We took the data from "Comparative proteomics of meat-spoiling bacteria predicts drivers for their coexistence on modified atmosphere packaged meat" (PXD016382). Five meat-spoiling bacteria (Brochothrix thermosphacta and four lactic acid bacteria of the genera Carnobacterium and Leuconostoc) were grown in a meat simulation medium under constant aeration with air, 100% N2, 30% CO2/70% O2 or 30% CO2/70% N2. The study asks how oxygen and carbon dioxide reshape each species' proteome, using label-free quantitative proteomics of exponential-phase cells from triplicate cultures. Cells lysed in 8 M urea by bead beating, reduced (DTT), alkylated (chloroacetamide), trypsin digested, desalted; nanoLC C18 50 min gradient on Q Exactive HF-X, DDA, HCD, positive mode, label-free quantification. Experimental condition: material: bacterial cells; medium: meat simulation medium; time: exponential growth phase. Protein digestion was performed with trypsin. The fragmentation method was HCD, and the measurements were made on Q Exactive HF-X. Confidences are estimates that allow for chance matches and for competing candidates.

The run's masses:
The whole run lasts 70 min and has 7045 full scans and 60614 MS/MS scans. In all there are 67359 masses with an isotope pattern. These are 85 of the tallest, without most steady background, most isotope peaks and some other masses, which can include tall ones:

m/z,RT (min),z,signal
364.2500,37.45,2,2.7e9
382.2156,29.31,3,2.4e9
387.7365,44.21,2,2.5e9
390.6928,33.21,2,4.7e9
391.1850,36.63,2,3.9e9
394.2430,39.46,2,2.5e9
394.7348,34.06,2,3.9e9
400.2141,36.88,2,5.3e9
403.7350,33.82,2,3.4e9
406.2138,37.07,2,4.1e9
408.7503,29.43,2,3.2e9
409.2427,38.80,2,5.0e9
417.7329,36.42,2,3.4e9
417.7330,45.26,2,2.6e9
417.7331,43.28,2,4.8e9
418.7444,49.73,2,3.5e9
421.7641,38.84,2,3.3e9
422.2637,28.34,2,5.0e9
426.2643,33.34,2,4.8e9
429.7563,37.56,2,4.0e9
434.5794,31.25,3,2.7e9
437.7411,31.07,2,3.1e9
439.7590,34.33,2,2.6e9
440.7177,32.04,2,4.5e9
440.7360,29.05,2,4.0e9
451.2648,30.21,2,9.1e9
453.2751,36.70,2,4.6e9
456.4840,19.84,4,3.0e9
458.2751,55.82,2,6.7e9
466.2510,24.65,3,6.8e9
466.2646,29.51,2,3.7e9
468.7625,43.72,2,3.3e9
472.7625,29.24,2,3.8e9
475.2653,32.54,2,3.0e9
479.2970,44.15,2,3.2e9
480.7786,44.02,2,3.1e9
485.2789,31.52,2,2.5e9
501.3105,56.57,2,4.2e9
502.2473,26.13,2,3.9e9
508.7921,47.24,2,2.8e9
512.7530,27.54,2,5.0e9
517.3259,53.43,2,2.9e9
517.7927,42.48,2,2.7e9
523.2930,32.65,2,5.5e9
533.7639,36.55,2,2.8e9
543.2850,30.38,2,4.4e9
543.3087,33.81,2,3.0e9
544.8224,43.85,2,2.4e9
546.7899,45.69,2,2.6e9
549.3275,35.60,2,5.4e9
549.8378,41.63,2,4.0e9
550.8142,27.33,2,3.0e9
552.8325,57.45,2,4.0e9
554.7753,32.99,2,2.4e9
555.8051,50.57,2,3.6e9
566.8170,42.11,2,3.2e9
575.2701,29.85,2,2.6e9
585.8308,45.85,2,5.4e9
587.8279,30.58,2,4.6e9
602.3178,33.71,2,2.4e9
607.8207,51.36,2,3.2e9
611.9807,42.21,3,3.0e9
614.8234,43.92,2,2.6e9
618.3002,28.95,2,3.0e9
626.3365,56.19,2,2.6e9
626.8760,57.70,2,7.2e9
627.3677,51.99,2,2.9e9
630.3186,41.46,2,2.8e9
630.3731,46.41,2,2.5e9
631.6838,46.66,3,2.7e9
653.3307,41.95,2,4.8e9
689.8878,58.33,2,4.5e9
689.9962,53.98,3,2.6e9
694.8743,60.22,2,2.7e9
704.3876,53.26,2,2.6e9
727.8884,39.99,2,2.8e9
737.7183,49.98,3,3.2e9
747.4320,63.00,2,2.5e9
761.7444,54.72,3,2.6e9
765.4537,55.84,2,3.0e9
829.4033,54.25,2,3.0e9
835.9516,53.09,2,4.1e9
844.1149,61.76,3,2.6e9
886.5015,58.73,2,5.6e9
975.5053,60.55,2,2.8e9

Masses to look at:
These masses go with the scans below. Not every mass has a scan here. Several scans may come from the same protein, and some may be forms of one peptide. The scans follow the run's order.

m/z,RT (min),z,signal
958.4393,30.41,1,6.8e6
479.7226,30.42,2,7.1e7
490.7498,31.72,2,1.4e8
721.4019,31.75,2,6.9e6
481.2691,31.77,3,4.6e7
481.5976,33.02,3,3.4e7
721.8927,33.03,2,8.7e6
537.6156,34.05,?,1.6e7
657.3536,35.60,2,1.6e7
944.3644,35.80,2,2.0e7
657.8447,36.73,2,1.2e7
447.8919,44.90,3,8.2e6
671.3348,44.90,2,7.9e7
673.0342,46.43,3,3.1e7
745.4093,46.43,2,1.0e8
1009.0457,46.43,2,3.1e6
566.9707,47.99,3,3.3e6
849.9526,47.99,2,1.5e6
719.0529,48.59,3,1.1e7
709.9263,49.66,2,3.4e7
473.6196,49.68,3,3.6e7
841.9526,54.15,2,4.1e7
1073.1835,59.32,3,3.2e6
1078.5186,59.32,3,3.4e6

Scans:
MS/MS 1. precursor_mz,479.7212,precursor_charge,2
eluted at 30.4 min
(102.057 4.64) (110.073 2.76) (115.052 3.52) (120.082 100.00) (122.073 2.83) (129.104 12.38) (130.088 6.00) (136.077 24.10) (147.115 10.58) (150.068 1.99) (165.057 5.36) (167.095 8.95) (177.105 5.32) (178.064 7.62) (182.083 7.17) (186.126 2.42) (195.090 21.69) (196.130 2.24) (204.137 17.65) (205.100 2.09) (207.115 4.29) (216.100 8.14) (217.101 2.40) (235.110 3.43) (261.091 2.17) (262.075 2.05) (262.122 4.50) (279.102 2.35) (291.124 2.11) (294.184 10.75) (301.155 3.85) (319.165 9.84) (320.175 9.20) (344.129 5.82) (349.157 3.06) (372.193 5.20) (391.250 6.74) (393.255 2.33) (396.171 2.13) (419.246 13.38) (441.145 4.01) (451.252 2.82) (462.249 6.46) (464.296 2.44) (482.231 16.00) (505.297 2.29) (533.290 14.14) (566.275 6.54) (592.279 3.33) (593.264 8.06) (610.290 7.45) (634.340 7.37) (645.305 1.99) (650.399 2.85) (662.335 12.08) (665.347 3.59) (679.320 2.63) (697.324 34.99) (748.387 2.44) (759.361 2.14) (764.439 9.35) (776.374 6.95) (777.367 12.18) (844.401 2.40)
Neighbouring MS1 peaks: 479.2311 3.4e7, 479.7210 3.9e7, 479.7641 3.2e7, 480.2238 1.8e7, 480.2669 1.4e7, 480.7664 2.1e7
Assigned peaks: y1 = 147.115 | y2 = 204.137 | y3 = 319.165 | y4 = 482.231 | y5 = 610.290 | y6 = 697.324 | y7 = 844.401 | b2 = 115.052 | b3 = 262.122 | b4 = 349.157 | y1-H2O = 129.104 | y1-NH3 = 130.088 | y2-H2O = 186.126 | y3-H2O = 301.155 | y5-H2O = 592.279 | y5-NH3 = 593.264 | y6-H2O = 679.320 | int(GF-CO) = 177.105 | int(GF) = 205.100 | int(FS-CO) = 207.115 | int(SQ) = 216.100 | int(FS-H2O) = 217.101 | int(FS) = 235.110 | int(YD) = 279.102 | immonium F = 120.082 | immonium Y = 136.077
Proposed sequence: GGFSQYDGK
Confidence: confident
Protein: Rhodanese-like domain protein (C122C_2004, A0A9Q3SXN2)
Further peaks fit a co-eluting peptide: GHNSVAVFK, charge 2, m/z 479.76; its peaks: b2 = 195.090 | y2 = 294.184 | y3 = 393.255 | b4 = 396.171 | y4 = 464.296 | b6 = 566.275 | y6 = 650.399 | b7 = 665.347 | y7 = 764.439

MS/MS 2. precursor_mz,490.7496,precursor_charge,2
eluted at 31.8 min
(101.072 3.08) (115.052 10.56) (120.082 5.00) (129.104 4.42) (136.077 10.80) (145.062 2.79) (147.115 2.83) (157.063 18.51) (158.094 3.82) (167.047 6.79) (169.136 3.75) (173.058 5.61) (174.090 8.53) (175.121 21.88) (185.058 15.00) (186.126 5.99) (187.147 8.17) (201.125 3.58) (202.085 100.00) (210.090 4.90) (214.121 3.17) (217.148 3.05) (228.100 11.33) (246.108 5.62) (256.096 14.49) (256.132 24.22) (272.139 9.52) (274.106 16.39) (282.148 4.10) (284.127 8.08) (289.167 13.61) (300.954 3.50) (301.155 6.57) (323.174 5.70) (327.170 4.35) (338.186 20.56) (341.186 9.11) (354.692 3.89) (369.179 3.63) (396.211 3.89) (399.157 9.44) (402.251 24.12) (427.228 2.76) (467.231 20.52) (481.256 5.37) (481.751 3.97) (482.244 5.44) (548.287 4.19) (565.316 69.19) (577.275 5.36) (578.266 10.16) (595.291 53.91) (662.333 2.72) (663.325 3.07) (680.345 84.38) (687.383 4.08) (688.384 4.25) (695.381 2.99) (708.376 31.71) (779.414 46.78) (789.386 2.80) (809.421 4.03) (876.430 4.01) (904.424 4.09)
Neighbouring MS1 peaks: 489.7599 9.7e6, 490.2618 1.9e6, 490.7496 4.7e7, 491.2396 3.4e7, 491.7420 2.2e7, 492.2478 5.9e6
Assigned peaks: y1 = 175.121 | y2 = 289.167 | y3 = 402.251 | y4 = 565.316 | y5 = 680.345 | y6 = 779.414 | b2 = 202.085 | b3 = 301.155 | y1-NH3 = 158.094 | y2-NH3 = 272.139 | y4-NH3 = 548.287 | y5-H2O = 662.333 | y7-NH3 = 876.430 | b2-NH3 = 185.058 | b3-NH3 = 284.127 | b4-NH3 = 399.157 | a2 = 174.090 | int(NV-CO) = 186.126 | int(NV) = 214.121 | immonium Y = 136.077
Proposed sequence: SNVDYINR
Confidence: confident
Protein: Valine--tRNA ligase (valS, A0ABP2B5J3)
Further peaks fit a co-eluting peptide: DGTLQEYR, charge 2, m/z 491.24; its peaks: b2 = 173.058 | b3 = 274.106 | y2 = 338.186 | y3 = 467.231 | y4 = 595.291 | y5 = 708.376 | y6 = 809.421

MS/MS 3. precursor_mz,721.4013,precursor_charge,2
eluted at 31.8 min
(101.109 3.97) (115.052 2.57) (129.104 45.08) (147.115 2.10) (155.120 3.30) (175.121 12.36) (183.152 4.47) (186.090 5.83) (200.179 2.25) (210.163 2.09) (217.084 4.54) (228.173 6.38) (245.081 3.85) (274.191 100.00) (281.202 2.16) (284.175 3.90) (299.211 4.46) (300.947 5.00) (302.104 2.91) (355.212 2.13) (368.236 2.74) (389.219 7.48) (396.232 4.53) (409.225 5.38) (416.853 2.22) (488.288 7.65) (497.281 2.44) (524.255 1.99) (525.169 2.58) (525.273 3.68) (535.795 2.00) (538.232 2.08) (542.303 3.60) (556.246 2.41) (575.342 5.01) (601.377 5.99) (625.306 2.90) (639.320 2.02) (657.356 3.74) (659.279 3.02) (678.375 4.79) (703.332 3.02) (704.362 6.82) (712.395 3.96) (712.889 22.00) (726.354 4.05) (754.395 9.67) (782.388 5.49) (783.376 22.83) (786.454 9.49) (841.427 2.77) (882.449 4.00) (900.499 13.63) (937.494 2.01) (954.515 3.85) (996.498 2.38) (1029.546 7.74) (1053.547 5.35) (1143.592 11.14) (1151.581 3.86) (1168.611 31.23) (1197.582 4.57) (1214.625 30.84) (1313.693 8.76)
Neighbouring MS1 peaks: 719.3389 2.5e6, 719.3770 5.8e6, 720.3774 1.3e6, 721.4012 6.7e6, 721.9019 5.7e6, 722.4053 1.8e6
Assigned peaks: y1 = 175.121 | y2 = 274.191 | y3 = 389.219 | y4 = 488.288 | y5 = 601.377 | y7 = 786.454 | y8 = 900.499 | y9 = 1029.546 | y10 = 1143.592 | y11 = 1214.625 | y12 = 1313.693 | y12 2+ = 657.356 | b2 = 228.173 | b3 = 299.211 | b5 = 542.303 | b8 = 841.427 | b9 = 954.515 | b11 = 1168.611 | b2-H2O = 210.163 | b3-H2O = 281.202 | b4-NH3 = 396.232 | b5-NH3 = 525.273 | b6-NH3 = 639.320 | b9-NH3 = 937.494 | b11-NH3 = 1151.581 | a1 = 101.109 | a2 = 200.179 | parent-H2O 2+ = 712.395 | parent-NH3 2+ = 712.889 | int(AN) = 186.090
Proposed sequence: KVANENGQIVDVR
Confidence: confident
Protein: Rhodanese-like domain protein (C122C_2004, A0A9Q3SXN2)

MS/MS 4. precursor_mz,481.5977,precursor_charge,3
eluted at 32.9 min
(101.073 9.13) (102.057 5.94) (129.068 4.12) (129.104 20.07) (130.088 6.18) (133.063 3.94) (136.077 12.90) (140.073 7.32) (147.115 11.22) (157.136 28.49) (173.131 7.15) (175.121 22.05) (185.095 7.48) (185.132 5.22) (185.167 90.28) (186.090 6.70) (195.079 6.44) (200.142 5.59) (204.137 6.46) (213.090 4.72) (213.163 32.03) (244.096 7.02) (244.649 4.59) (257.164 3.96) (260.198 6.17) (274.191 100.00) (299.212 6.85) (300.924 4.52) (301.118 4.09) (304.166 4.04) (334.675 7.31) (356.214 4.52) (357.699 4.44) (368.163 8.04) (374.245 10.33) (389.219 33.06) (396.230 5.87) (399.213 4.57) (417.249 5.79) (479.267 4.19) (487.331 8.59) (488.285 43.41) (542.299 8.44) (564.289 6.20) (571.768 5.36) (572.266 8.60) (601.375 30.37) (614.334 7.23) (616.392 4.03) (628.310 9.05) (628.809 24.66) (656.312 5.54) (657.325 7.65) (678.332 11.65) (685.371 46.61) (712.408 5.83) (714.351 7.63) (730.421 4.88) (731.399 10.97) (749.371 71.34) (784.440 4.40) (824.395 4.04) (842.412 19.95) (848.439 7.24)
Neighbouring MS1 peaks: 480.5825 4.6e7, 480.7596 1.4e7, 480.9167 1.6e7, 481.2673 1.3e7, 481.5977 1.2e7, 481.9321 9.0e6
Against scan 3, the neutral mass is about 0.98 Da heavier. Shared peaks include scan 3's b3, b5, y1, y2, y3, y4 and y5. Moved by the same mass: that scan's b8 to 842.412.
Assigned peaks: y1 = 175.121 | y2 = 274.191 | y3 = 389.219 | y4 = 488.285 | y4 2+ = 244.649 | y5 = 601.375 | b3 = 299.212 | b5 = 542.299 | b6 = 657.325 | b7 = 714.351 | b8 = 842.412 | y2-NH3 = 257.164 | y6-NH3 = 712.408 | y6-H2O 2+ = 356.214 | b4-NH3 = 396.230 | b8-H2O = 824.395 | int(N[Deamidated]GQ) = 301.118 | immonium Q = 101.073 | immonium E = 102.057
Proposed sequence: KVANEN[Deamidated]GQIVDVR
Confidence: confident
Protein: Rhodanese-like domain protein (C122C_2004, A0A9Q3SXN2)

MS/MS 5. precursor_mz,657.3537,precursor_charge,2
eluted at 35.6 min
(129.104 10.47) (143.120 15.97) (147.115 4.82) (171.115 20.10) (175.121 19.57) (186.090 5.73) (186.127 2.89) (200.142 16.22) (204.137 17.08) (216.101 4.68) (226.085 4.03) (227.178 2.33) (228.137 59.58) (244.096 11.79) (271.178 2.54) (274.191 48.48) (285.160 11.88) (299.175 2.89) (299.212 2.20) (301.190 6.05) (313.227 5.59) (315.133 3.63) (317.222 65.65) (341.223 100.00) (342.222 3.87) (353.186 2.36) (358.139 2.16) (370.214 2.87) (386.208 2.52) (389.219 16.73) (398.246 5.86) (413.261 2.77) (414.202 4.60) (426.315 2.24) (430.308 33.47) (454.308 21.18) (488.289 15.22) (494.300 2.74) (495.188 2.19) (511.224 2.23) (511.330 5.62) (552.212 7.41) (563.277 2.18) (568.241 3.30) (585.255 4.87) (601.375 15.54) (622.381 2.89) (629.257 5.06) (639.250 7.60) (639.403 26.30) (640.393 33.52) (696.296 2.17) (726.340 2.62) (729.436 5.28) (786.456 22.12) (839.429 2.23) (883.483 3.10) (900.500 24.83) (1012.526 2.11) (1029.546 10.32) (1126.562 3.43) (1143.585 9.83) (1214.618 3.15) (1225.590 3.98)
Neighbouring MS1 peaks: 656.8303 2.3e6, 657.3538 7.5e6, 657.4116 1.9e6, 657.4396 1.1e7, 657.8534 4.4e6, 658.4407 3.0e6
Against scan 3, the neutral mass is about 128.10 Da lighter. Recurring here: scan 3's y3, y4, y5, y7, y8, y9, y10 and y11. Moved by the same mass: that scan's b3 to 171.115 (b2 here), b5 to 414.202 (b4 here).
Assigned peaks: y1 = 175.121 | y2 = 274.191 | y3 = 389.219 | y4 = 488.289 | y5 = 601.375 | y6 = 729.436 | y7 = 786.456 | y8 = 900.500 | y9 = 1029.546 | y10 = 1143.585 | y11 = 1214.618 | b2 = 171.115 | b3 = 285.160 | b4 = 414.202 | y9-NH3 = 1012.526 | y10-NH3 = 1126.562 | b5-NH3 = 511.224 | b6-NH3 = 568.241 | a2 = 143.120 | a4 = 386.208 | int(GQI) = 299.175 | int(ANE) = 315.133 | int(QIV) = 341.223 | int(NEN) = 358.139 | int(GQIV) = 398.246
Proposed sequence: VANENGQIVDVR
Confidence: confident
Protein: Rhodanese-like domain protein (C122C_2004, A0A9Q3SXN2)

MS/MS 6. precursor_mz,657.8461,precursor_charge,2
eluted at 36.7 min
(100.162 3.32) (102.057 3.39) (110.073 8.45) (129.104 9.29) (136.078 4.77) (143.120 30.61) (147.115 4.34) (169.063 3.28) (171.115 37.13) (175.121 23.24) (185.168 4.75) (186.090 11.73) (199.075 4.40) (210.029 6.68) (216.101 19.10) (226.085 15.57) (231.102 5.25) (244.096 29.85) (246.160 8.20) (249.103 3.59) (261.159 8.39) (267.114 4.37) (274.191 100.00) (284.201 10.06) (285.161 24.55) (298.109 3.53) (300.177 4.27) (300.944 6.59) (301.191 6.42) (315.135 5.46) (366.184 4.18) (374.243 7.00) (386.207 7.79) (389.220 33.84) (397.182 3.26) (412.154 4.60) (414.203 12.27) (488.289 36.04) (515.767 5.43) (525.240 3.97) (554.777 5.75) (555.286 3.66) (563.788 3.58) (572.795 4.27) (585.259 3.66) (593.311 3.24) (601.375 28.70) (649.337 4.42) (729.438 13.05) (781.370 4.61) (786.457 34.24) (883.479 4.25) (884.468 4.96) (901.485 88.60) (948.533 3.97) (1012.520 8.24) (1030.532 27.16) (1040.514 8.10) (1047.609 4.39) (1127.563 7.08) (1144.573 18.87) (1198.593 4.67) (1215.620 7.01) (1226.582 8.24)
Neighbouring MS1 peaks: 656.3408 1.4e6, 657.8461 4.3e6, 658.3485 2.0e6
Against scan 5, this peptide measures about 0.98 Da heavier. The peaks in common include scan 5's b4, y1, y2, y3, y4, y5, y6 and y7. Moved by the same mass: that scan's y8 to 901.485, y9 to 1030.532, y10 to 1144.573, y11 to 1215.620.
Assigned peaks: y1 = 175.121 | y2 = 274.191 | y3 = 389.220 | y4 = 488.289 | y5 = 601.375 | y6 = 729.438 | y7 = 786.457 | y8 = 901.485 | y9 = 1030.532 | y9 2+ = 515.767 | y10 = 1144.573 | y10 2+ = 572.795 | y11 = 1215.620 | b2 = 171.115 | b3 = 285.161 | b4 = 414.203 | y8-H2O = 883.479 | y9-H2O = 1012.520 | y10-H2O 2+ = 563.788 | y11-NH3 = 1198.593 | a2 = 143.120 | a4 = 386.207 | parent-NH3 2+ = 649.337 | int(AN) = 186.090 | int(NE-CO) = 216.101 | int(NE-H2O) = 226.085 | int(NE) = 244.096 | int(ANE) = 315.135 | immonium E = 102.057
Proposed sequence: VANEN[Deamidated]GQIVDVR
Confidence: confident
Protein: Rhodanese-like domain protein (C122C_2004, A0A9Q3SXN2)

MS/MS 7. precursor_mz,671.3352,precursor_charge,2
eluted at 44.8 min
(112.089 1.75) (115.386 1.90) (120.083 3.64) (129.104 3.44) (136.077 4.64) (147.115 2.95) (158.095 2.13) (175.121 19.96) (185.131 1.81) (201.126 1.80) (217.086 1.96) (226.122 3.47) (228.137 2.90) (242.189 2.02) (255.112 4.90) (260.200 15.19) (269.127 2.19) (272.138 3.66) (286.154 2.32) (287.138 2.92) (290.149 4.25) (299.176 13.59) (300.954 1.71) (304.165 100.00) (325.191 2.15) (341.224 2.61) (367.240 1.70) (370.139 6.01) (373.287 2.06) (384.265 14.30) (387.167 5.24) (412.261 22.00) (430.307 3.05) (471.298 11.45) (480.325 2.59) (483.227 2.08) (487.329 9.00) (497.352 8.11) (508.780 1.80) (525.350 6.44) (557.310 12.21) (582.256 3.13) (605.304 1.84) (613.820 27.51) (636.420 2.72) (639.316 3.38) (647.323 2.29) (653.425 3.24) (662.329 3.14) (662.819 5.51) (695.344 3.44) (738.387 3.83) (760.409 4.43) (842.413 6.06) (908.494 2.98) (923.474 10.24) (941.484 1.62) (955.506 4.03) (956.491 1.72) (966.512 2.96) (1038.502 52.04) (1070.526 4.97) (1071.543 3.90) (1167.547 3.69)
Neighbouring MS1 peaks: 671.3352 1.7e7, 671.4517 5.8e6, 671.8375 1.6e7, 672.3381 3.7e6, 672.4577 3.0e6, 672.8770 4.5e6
Assigned peaks: y1 = 175.121 | y2 = 304.165 | y4 = 582.256 | y5 = 695.344 | y6 = 842.413 | y7 = 955.506 | y8 = 1070.526 | y9 2+ = 613.820 | b2 = 272.138 | b3 = 387.167 | b5 = 647.323 | b6 = 760.409 | b7 = 923.474 | b8 = 1038.502 | b9 = 1167.547 | y1-NH3 = 158.095 | y2-H2O = 286.154 | y2-NH3 = 287.138 | y9-NH3 2+ = 605.304 | b2-NH3 = 255.112 | b3-NH3 = 370.139 | b4-NH3 = 483.227 | parent-H2O 2+ = 662.329 | parent-NH3 2+ = 662.819 | immonium R-NH3 = 112.089 | immonium F = 120.083 | immonium Y = 136.077
Proposed sequence: DRDIFLYDER
Confidence: confident
Protein: Rhodanese-like domain protein (C122C_2004, A0A9Q3SXN2)

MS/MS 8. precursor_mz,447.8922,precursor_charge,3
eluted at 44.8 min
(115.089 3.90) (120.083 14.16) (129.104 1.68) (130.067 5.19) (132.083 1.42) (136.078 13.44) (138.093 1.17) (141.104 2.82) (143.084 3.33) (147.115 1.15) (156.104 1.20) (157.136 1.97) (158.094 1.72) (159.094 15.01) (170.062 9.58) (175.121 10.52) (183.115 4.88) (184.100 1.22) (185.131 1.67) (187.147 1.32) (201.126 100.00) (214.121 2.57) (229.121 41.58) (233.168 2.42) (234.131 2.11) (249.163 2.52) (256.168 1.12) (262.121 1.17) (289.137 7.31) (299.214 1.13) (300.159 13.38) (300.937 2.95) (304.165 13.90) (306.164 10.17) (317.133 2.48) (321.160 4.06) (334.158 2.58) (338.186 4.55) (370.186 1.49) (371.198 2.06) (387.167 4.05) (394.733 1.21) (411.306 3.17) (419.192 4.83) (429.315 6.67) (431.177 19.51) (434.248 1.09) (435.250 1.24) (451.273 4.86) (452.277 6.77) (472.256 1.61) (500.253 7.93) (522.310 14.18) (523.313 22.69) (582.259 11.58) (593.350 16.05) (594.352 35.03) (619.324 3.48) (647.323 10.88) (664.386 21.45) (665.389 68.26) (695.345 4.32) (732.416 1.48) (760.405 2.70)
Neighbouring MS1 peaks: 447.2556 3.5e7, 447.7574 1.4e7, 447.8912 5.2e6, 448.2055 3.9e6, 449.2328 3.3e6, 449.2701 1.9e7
Same neutral mass as scan 7, in a different charge state and at about the same time. Shared peaks include that scan's b3, b5, b6, y1, y2, y4 and y5.
Assigned peaks: y1 = 175.121 | y2 = 304.165 | y3 = 419.192 | y4 = 582.259 | y5 = 695.345 | b3 = 387.167 | b4 = 500.253 | b5 = 647.323 | b6 = 760.405 | y1-NH3 = 158.094 | a4 = 472.256 | a5 = 619.324 | a6 = 732.416 | immonium F = 120.083 | immonium Y = 136.078
Proposed sequence: DRDIFLYDER
Confidence: confident
Protein: Rhodanese-like domain protein (C122C_2004, A0A9Q3SXN2)
Further peaks fit a co-eluting peptide: DLAAALYR, charge 2, m/z 446.75; its peaks: b2 = 229.121 | b3 = 300.159 | y2 = 338.186 | b4 = 371.198 | y3 = 451.273 | y4 = 522.310 | y5 = 593.350 | y6 = 664.386

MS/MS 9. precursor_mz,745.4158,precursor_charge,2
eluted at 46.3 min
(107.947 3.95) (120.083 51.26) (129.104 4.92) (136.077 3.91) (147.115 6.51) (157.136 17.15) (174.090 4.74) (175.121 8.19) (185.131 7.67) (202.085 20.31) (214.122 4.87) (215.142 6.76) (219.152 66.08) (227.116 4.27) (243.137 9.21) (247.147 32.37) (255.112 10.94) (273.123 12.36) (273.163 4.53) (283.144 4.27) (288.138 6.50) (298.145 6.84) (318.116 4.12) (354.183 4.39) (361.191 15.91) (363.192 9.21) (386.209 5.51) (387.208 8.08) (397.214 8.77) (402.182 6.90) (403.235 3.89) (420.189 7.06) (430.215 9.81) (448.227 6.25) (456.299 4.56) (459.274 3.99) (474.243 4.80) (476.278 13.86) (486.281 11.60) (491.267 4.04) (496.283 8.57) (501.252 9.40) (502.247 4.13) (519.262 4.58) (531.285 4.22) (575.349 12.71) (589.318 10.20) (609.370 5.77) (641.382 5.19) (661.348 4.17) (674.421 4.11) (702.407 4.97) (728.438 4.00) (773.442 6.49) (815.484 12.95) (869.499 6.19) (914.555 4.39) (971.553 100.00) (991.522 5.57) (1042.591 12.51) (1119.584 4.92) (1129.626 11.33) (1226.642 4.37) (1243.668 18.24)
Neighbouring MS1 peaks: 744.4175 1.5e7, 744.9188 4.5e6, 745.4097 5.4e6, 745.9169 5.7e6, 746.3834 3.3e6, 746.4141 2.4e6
Assigned peaks: y1 = 147.115 | y3 = 363.192 | y4 = 476.278 | y5 = 575.349 | y6 = 674.421 | y9 = 971.553 | y9 2+ = 486.281 | y10 = 1042.591 | y11 = 1129.626 | y12 = 1243.668 | b2 = 247.147 | b3 = 361.191 | b4 = 448.227 | b5 = 519.262 | y1-H2O = 129.104 | y12-NH3 = 1226.642 | b4-H2O = 430.215 | b5-H2O = 501.252 | a2 = 219.152 | a5 = 491.267 | int(NS-CO) = 174.090 | int(NS) = 202.085 | int(VN) = 214.122 | int(NSA-H2O) = 255.112 | int(NSA) = 273.123 | int(APE) = 298.145 | int(PEAV) = 397.214 | int(PEAVV) = 496.283 | int(PEAVVL) = 609.370 | immonium F = 120.083
Proposed sequence: FVNSAPEAVVLSEK
Confidence: probable
Protein: Valine--tRNA ligase (valS, A0ABP2B5J3)
Further peaks fit a co-eluting peptide: MADEEVSGLVAVNR, charge 2, m/z 745.38; its peaks: y1 = 175.121 | b3 = 318.116 | y4 = 459.274 | y8 = 815.484 | y9 = 914.555

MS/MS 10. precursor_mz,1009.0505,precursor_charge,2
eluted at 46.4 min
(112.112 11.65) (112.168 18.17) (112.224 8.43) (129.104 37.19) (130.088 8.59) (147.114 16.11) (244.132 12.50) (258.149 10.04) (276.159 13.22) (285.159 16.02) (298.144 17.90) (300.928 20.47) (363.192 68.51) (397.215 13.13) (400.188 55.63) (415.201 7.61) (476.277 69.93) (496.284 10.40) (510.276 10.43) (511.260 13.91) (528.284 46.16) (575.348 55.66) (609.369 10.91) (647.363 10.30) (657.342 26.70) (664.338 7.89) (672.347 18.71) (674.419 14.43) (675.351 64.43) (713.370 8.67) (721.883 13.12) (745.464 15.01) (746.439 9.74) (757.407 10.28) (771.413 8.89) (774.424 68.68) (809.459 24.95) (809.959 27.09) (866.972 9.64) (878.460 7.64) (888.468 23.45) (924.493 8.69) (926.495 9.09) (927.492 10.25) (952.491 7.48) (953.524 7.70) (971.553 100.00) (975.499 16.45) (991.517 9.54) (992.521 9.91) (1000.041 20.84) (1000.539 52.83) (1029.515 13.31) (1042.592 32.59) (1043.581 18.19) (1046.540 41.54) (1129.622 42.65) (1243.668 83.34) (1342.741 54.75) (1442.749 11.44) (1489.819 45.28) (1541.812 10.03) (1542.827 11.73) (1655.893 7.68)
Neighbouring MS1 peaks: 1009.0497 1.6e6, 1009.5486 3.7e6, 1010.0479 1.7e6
Relative to scan 9, this peptide measures about 527.27 Da heavier. Shared peaks include that scan's y3, y4, y5, y6, y9, y10, y11 and y12. Moved by the same mass: scan 9's b2 to 774.424 (b7 here), b3 to 888.468 (b8 here), b4 to 975.499 (b9 here), b5 to 1046.540 (b10 here).
Assigned peaks: y1 = 147.114 | y2 = 276.159 | y3 = 363.192 | y4 = 476.277 | y5 = 575.348 | y6 = 674.419 | y7 = 745.464 | y9 = 971.553 | y10 = 1042.592 | y11 = 1129.622 | y12 = 1243.668 | y13 = 1342.741 | y14 = 1489.819 | y15 2+ = 809.459 | y16 2+ = 866.972 | b3 = 285.159 | b4 = 400.188 | b5 = 528.284 | b6 = 675.351 | b7 = 774.424 | b8 = 888.468 | b9 = 975.499 | b10 = 1046.540 | b13 2+ = 672.347 | b14 = 1442.749 | b14 2+ = 721.883 | b15 = 1541.812 | b15 2+ = 771.413 | y1-H2O = 129.104 | y1-NH3 = 130.088 | y2-H2O = 258.149 | b5-H2O = 510.276 | b5-NH3 = 511.260 | b6-H2O = 657.342 | b10-NH3 = 1029.515 | b14-NH3 2+ = 713.370 | a6 = 647.363 | parent-H2O 2+ = 1000.041 | parent-NH3 2+ = 1000.539 | int(DK) = 244.132 | int(APE) = 298.144 | int(PEAV) = 397.215 | int(GNDK) = 415.201 | int(PEAVV) = 496.284 | int(PEAVVL) = 609.369 | y15 2+ isotope = 809.959 | b15 isotope = 1542.827
Proposed sequence: LGNDKFVNSAPEAVVLSEK
Confidence: confident
Protein: Valine--tRNA ligase (valS, A0ABP2B5J3)

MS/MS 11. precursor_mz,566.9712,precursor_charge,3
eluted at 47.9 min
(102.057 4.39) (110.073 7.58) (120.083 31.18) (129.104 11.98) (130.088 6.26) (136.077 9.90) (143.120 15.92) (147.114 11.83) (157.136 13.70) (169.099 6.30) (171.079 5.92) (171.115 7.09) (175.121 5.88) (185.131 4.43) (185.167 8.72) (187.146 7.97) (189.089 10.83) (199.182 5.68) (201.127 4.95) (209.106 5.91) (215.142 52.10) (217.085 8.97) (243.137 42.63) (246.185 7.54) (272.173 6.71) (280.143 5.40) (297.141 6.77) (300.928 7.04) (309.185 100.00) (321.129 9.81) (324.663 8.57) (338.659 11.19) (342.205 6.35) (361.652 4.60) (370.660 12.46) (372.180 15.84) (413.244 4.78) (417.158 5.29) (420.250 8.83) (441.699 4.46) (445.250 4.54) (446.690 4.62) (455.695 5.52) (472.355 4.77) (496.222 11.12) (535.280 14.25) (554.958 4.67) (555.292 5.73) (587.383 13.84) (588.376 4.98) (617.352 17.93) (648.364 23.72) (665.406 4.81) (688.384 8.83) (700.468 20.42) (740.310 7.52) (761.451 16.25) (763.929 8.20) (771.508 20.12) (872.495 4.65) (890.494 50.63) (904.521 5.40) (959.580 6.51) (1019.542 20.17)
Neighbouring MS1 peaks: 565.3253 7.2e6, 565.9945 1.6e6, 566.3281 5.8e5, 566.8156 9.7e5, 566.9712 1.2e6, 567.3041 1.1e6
Assigned peaks: y1 = 147.114 | y2 = 246.185 | y4 = 472.355 | y5 = 587.383 | y6 = 700.468 | y7 = 771.508 | y9 = 959.580 | b2 = 217.085 | b5 = 496.222 | b6 2+ = 297.141 | b7 = 740.310 | b7 2+ = 370.660 | y1-H2O = 129.104 | y1-NH3 = 130.088 | b7-H2O 2+ = 361.652 | b9-H2O 2+ = 455.695 | a2 = 189.089 | int(AHA) = 280.143 | int(IDL) = 342.205 | int(AIDL) = 413.244 | immonium E = 102.057 | immonium H = 110.073
Proposed sequence: SEAHAPM[Oxidation]STAIDLLVK
Confidence: confident
Protein: Valine--tRNA ligase (valS, A0ABP2B5J3)
Further peaks fit a co-eluting peptide: IEELLDTTAK, charge 2, m/z 566.82; its peaks: b2 = 243.137 | b3 = 372.180 | y4 = 420.250 | y5 = 535.280 | y6 = 648.364 | y7 = 761.451 | y8 = 890.494 | y9 = 1019.542

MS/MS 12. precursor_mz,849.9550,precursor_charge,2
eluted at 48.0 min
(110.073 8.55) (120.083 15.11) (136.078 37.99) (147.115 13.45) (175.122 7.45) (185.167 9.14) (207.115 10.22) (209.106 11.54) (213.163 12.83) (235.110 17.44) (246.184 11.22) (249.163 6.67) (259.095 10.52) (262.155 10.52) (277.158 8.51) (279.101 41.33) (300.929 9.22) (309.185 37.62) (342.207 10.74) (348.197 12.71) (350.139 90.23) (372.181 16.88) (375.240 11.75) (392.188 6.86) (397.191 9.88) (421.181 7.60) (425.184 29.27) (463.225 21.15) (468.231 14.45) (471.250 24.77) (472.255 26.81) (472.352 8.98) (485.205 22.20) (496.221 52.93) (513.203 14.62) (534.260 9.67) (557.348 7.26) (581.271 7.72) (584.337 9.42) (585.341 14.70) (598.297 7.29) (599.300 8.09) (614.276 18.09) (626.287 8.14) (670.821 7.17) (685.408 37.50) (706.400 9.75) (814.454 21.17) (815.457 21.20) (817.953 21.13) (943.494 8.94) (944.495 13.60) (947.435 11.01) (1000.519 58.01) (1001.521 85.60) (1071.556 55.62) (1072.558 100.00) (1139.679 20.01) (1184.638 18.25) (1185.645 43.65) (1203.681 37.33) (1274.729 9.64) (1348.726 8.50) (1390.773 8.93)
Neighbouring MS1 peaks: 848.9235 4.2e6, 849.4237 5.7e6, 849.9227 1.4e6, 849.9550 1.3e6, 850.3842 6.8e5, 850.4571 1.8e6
Same neutral mass as scan 11, in a different charge state and at about the same time. Recurring here: that scan's b5, y1, y2 and y4.
Assigned peaks: y1 = 147.115 | y2 = 246.184 | y4 = 472.352 | y11 = 1203.681 | y12 = 1274.729 | y13 2+ = 706.400 | b4 = 425.184 | b5 = 496.221 | b12 2+ = 614.276 | b13 2+ = 670.821 | y11-CH4SO = 1139.679 | a4 = 397.191 | parent-CH4SO 2+ = 817.953 | immonium H = 110.073
Proposed sequence: SEAHAPM[Oxidation]STAIDLLVK
Confidence: probable
Protein: Valine--tRNA ligase (valS, A0ABP2B5J3)

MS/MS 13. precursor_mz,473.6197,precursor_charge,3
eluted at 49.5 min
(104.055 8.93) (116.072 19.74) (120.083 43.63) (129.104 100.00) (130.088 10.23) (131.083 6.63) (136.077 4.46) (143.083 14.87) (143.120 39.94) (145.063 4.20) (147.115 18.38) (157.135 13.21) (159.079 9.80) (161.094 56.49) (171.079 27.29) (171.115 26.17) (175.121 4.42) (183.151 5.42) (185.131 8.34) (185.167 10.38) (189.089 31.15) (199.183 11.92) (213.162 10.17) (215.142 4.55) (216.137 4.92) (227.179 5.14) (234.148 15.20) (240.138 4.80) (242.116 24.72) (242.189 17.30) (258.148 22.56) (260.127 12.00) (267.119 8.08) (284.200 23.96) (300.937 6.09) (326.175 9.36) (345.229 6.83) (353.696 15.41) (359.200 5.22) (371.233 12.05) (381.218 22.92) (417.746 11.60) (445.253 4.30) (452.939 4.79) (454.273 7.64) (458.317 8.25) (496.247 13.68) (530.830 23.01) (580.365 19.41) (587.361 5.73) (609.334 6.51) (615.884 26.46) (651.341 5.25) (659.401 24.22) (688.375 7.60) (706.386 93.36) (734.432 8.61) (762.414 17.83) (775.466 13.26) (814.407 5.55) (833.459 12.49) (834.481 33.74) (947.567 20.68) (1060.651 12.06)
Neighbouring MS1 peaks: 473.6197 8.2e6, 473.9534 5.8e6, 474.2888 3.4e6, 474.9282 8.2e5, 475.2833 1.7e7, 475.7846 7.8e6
Assigned peaks: y1 = 147.115 | y2 = 234.148 | y3 = 381.218 | y4 = 496.247 | y5 = 609.334 | y6 = 706.386 | y6 2+ = 353.696 | y7 = 834.481 | y7 2+ = 417.746 | y8 = 947.567 | y9 = 1060.651 | y9 2+ = 530.830 | y10 2+ = 580.365 | y11 2+ = 615.884 | y12 2+ = 659.401 | b2 = 189.089 | b3 = 260.127 | b4 = 359.200 | y1-H2O = 129.104 | y1-NH3 = 130.088 | y2-H2O = 216.137 | y6-H2O = 688.375 | b2-H2O = 171.079 | b3-H2O = 242.116 | b5-H2O = 454.273 | a2 = 161.094 | int(SA-CO) = 131.083 | int(AV-CO) = 143.120 | int(SA) = 159.079 | int(AV) = 171.115 | int(VL-CO) = 185.167 | int(LL-CO) = 199.183 | int(VL) = 213.162 | int(LL) = 227.179 | int(SAV-H2O) = 240.138 | int(LK) = 242.189 | int(SAV) = 258.148 | int(AVL) = 284.200 | int(PID) = 326.175 | int(SAVL) = 371.233 | immonium F = 120.083
Proposed sequence: TSAVLLKPIDFSK
Confidence: confident
Protein: Rhodanese-like domain protein (C122C_2004, A0A9Q3SXN2)

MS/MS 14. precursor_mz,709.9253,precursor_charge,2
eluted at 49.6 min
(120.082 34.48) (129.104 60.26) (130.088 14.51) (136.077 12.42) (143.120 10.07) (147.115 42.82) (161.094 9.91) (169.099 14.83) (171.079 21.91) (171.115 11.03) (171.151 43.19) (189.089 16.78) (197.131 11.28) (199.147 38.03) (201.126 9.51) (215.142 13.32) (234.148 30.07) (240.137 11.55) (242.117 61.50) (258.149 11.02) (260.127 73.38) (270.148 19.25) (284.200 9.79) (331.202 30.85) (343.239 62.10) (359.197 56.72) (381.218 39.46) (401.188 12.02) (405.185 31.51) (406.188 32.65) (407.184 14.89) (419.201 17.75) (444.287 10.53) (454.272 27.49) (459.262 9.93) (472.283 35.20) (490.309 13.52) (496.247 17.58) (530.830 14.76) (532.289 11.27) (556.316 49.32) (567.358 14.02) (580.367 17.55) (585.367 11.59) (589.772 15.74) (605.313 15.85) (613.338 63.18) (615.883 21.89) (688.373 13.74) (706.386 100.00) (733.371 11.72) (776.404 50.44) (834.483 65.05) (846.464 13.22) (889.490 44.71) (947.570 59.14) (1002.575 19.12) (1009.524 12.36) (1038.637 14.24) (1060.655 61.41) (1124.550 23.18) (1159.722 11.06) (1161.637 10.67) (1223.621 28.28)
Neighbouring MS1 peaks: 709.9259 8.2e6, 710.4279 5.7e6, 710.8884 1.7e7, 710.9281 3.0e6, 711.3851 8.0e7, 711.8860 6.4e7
The same neutral mass as scan 13, in a different charge state and at about the same time. Shared peaks include scan 13's y4, y6, y7, y8, y9, y9 2+, y10 2+ and y11 2+.
Assigned peaks: y1 = 147.115 | y2 = 234.148 | y3 = 381.218 | y4 = 496.247 | y6 = 706.386 | y7 = 834.483 | y8 = 947.570 | y9 = 1060.655 | y9 2+ = 530.830 | y10 = 1159.722 | y10 2+ = 580.367 | y11 2+ = 615.883 | b2 = 189.089 | b3 = 260.127 | b4 = 359.197 | b5 = 472.283 | b6 = 585.367 | b10 = 1038.637 | y1-H2O = 129.104 | y1-NH3 = 130.088 | y6-H2O = 688.373 | b2-H2O = 171.079 | b3-H2O = 242.117 | b5-H2O = 454.272 | b6-H2O = 567.358 | a2 = 161.094 | a4 = 331.202 | a5 = 444.287 | int(AV-CO) = 143.120 | int(AV) = 171.115 | int(SAV-H2O) = 240.137 | int(SAV) = 258.149 | int(AVL) = 284.200 | immonium F = 120.082
Proposed sequence: TSAVLLKPIDFSK
Confidence: confident
Protein: Rhodanese-like domain protein (C122C_2004, A0A9Q3SXN2)
Further peaks fit a co-eluting peptide: LSSMILYGPPGTGK, charge 2, m/z 710.89; its peaks: b2 = 201.126 | b4 = 419.201 | y5 = 459.262 | b5 = 532.289 | y6 = 556.316 | y7 = 613.338 | y8 = 776.404 | y9 = 889.490 | y10 = 1002.575

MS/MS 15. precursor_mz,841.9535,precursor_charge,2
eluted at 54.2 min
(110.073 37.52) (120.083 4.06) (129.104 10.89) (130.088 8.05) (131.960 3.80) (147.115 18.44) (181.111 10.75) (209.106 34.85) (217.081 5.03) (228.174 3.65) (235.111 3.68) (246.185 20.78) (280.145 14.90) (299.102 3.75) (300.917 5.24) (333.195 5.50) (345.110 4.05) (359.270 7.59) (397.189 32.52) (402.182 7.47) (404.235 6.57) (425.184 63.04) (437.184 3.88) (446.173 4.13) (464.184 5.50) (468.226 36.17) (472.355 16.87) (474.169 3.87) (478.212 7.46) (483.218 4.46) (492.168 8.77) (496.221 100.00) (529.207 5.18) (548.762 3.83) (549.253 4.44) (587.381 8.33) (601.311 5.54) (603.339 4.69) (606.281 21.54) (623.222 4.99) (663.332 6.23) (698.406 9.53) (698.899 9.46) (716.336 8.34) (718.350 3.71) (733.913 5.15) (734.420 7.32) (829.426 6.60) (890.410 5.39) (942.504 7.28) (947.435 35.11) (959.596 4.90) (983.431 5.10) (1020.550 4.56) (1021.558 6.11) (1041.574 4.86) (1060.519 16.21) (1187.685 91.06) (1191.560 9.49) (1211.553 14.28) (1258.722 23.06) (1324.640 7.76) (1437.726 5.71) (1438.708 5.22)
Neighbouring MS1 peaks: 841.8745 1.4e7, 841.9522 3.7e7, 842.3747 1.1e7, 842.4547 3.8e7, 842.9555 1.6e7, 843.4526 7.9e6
Compared with scan 11, this peptide measures about 16.00 Da lighter. Shared peaks include that scan's b5, y1, y2, y4, y5 and y9.
Assigned peaks: y1 = 147.115 | y2 = 246.185 | y3 = 359.270 | y4 = 472.355 | y5 = 587.381 | y9 = 959.596 | y11 = 1187.685 | y12 = 1258.722 | y14 2+ = 733.913 | b4 = 425.184 | b5 = 496.221 | b10 = 983.431 | b11 2+ = 548.762 | b12 = 1211.553 | b12 2+ = 606.281 | b13 = 1324.640 | b14 = 1437.726 | y1-H2O = 129.104 | y1-NH3 = 130.088 | y2-H2O = 228.174 | b5-H2O = 478.212 | b10-H2O 2+ = 483.218 | a4 = 397.189 | a5 = 468.226 | int(AH-CO) = 181.111 | int(AH) = 209.106 | int(AHA) = 280.145 | int(PMSTAI) = 601.311 | immonium H = 110.073 | y14 2+ isotope = 734.420
Proposed sequence: SEAHAPMSTAIDLLVK
Confidence: confident
Protein: Valine--tRNA ligase (valS, A0ABP2B5J3)

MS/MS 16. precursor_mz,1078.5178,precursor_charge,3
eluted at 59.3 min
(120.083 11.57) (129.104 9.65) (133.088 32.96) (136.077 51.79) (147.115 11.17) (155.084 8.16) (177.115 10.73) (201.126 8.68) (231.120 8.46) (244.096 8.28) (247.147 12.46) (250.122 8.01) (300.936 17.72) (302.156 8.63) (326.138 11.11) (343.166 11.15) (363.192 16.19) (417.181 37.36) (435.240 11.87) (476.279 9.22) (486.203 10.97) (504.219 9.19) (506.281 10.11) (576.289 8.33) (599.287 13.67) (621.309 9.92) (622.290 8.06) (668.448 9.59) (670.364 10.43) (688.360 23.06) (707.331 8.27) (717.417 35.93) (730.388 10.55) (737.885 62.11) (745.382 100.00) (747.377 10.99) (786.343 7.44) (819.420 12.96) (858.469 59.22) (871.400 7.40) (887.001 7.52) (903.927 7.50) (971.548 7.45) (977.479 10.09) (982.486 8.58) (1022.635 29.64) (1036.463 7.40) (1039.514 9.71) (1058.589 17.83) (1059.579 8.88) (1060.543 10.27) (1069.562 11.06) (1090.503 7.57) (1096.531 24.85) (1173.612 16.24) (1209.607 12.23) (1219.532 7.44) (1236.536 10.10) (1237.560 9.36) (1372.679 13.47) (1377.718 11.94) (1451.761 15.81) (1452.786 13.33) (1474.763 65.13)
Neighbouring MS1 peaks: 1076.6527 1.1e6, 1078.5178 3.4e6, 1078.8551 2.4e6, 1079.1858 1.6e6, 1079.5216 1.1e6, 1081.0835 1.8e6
Assigned peaks: y1 = 147.115 | y3 = 363.192 | y4 = 476.279 | y6 = 688.360 | y7 = 745.382 | y8 = 858.469 | y9 = 971.548 | y10 = 1058.589 | y11 = 1173.612 | y13 = 1377.718 | y14 = 1474.763 | y14 2+ = 737.885 | y15 2+ = 819.420 | b6 = 576.289 | y1-H2O = 129.104 | int(PG) = 155.084 | int(SI) = 201.126 | int(EN) = 244.096 | int(PGF) = 302.156 | int(VEN) = 343.166 | int(PGFD) = 417.181 | int(ENYP) = 504.219 | immonium F = 120.083 | immonium Y = 136.077
Proposed sequence: GIYGGQM[Oxidation]NNTAEVENYPGFDSILGPDLSEK with an M+2 precursor
Confidence: likely
Protein: Thioredoxin reductase (trxB, A0A9Q3XTT5), if the peptide is right

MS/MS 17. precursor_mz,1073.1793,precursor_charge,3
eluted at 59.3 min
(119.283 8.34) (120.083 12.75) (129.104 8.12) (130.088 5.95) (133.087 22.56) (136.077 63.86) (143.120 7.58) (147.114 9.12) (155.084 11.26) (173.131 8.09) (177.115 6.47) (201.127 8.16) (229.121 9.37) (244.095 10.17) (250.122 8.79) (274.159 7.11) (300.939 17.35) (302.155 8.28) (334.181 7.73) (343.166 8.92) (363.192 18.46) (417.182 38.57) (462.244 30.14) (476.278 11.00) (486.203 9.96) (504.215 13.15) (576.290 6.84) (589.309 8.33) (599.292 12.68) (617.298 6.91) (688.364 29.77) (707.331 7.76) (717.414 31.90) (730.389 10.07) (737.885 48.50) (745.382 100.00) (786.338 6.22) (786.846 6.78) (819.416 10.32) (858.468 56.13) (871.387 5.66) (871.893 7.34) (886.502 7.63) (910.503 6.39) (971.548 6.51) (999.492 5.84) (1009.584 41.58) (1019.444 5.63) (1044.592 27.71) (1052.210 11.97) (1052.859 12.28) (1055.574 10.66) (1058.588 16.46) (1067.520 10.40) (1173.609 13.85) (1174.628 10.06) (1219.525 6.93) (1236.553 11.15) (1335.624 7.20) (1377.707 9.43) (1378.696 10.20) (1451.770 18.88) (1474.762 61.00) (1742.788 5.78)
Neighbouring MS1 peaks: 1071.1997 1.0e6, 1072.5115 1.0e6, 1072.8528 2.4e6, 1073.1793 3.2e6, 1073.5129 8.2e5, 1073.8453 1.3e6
Assigned peaks: y1 = 147.114 | y3 = 363.192 | y4 = 476.278 | y6 = 688.364 | y7 = 745.382 | y8 = 858.468 | y9 = 971.548 | y10 = 1058.588 | y11 = 1173.609 | y13 = 1377.707 | y14 = 1474.762 | y14 2+ = 737.885 | y15 2+ = 819.416 | b3 = 334.181 | b6 = 576.290 | b7 = 707.331 | b12 = 1236.553 | b13 = 1335.624 | y1-H2O = 129.104 | y1-NH3 = 130.088 | b10-NH3 = 1019.444 | b12-NH3 = 1219.525 | a2 = 143.120 | int(PG) = 155.084 | int(SI-CO) = 173.131 | int(SI) = 201.127 | int(EV) = 229.121 | int(EN) = 244.095 | int(PGF) = 302.155 | int(VEN) = 343.166 | int(PGFD) = 417.182 | int(ENYP) = 504.215 | int(PGFDSI) = 617.298 | immonium F = 120.083 | immonium Y = 136.077
Proposed sequence: GIYGGQMNNTAEVENYPGFDSILGPDLSEK with an M+2 precursor
Confidence: probable
Not ruled out: GIYGGQMNNTAEVEN[Deamidated]YPGFDSILGPDLSEK with an M+1 precursor (unlikely)
Either deamidation, or the instrument picked a heavier isotope.
Protein: Thioredoxin reductase (trxB, A0A9Q3XTT5)

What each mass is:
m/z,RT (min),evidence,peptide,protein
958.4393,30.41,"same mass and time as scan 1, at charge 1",GGFSQYDGK,Rhodanese-like domain protein (A0A9Q3SXN2)
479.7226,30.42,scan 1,GGFSQYDGK,Rhodanese-like domain protein (A0A9Q3SXN2)
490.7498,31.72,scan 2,SNVDYINR,valS
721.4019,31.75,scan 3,KVANENGQIVDVR,Rhodanese-like domain protein (A0A9Q3SXN2)
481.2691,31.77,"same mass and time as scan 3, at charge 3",KVANENGQIVDVR,Rhodanese-like domain protein (A0A9Q3SXN2)
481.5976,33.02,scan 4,KVANEN[Deamidated]GQIVDVR,Rhodanese-like domain protein (A0A9Q3SXN2)
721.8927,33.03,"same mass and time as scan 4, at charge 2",KVANEN[Deamidated]GQIVDVR,Rhodanese-like domain protein (A0A9Q3SXN2)
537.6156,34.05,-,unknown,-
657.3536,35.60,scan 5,VANENGQIVDVR,Rhodanese-like domain protein (A0A9Q3SXN2)
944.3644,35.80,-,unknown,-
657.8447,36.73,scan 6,VANEN[Deamidated]GQIVDVR,Rhodanese-like domain protein (A0A9Q3SXN2)
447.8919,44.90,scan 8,DRDIFLYDER,Rhodanese-like domain protein (A0A9Q3SXN2)
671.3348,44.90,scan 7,DRDIFLYDER,Rhodanese-like domain protein (A0A9Q3SXN2)
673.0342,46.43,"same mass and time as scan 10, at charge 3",LGNDKFVNSAPEAVVLSEK,valS
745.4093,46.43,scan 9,FVNSAPEAVVLSEK,valS
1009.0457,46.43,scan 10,LGNDKFVNSAPEAVVLSEK,valS
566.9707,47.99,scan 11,SEAHAPM[Oxidation]STAIDLLVK,valS
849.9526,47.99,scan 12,SEAHAPM[Oxidation]STAIDLLVK,valS
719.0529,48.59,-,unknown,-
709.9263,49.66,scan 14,TSAVLLKPIDFSK,Rhodanese-like domain protein (A0A9Q3SXN2)
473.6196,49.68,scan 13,TSAVLLKPIDFSK,Rhodanese-like domain protein (A0A9Q3SXN2)
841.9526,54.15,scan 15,SEAHAPMSTAIDLLVK,valS
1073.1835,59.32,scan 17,GIYGGQMNNTAEVENYPGFDSILGPDLSEK with an M+2 precursor,trxB
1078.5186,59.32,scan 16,GIYGGQM[Oxidation]NNTAEVENYPGFDSILGPDLSEK with an M+2 precursor (uncertain),"trxB, if the peptide is right"

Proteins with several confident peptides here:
- Scans 1, 3, 4, 5, 6, 7, 8, 13 and 14: 5 peptides of Rhodanese-like domain protein (C122C_2004, A0A9Q3SXN2). These scans cover residues 31-56, 87-96 and 122-130 of its 133 residues.
- Scans 2, 9, 10, 11, 12 and 15: 4 peptides of Valine--tRNA ligase (valS, A0ABP2B5J3). These scans cover residues 754-769, 781-788 and 852-870 of its 894 residues.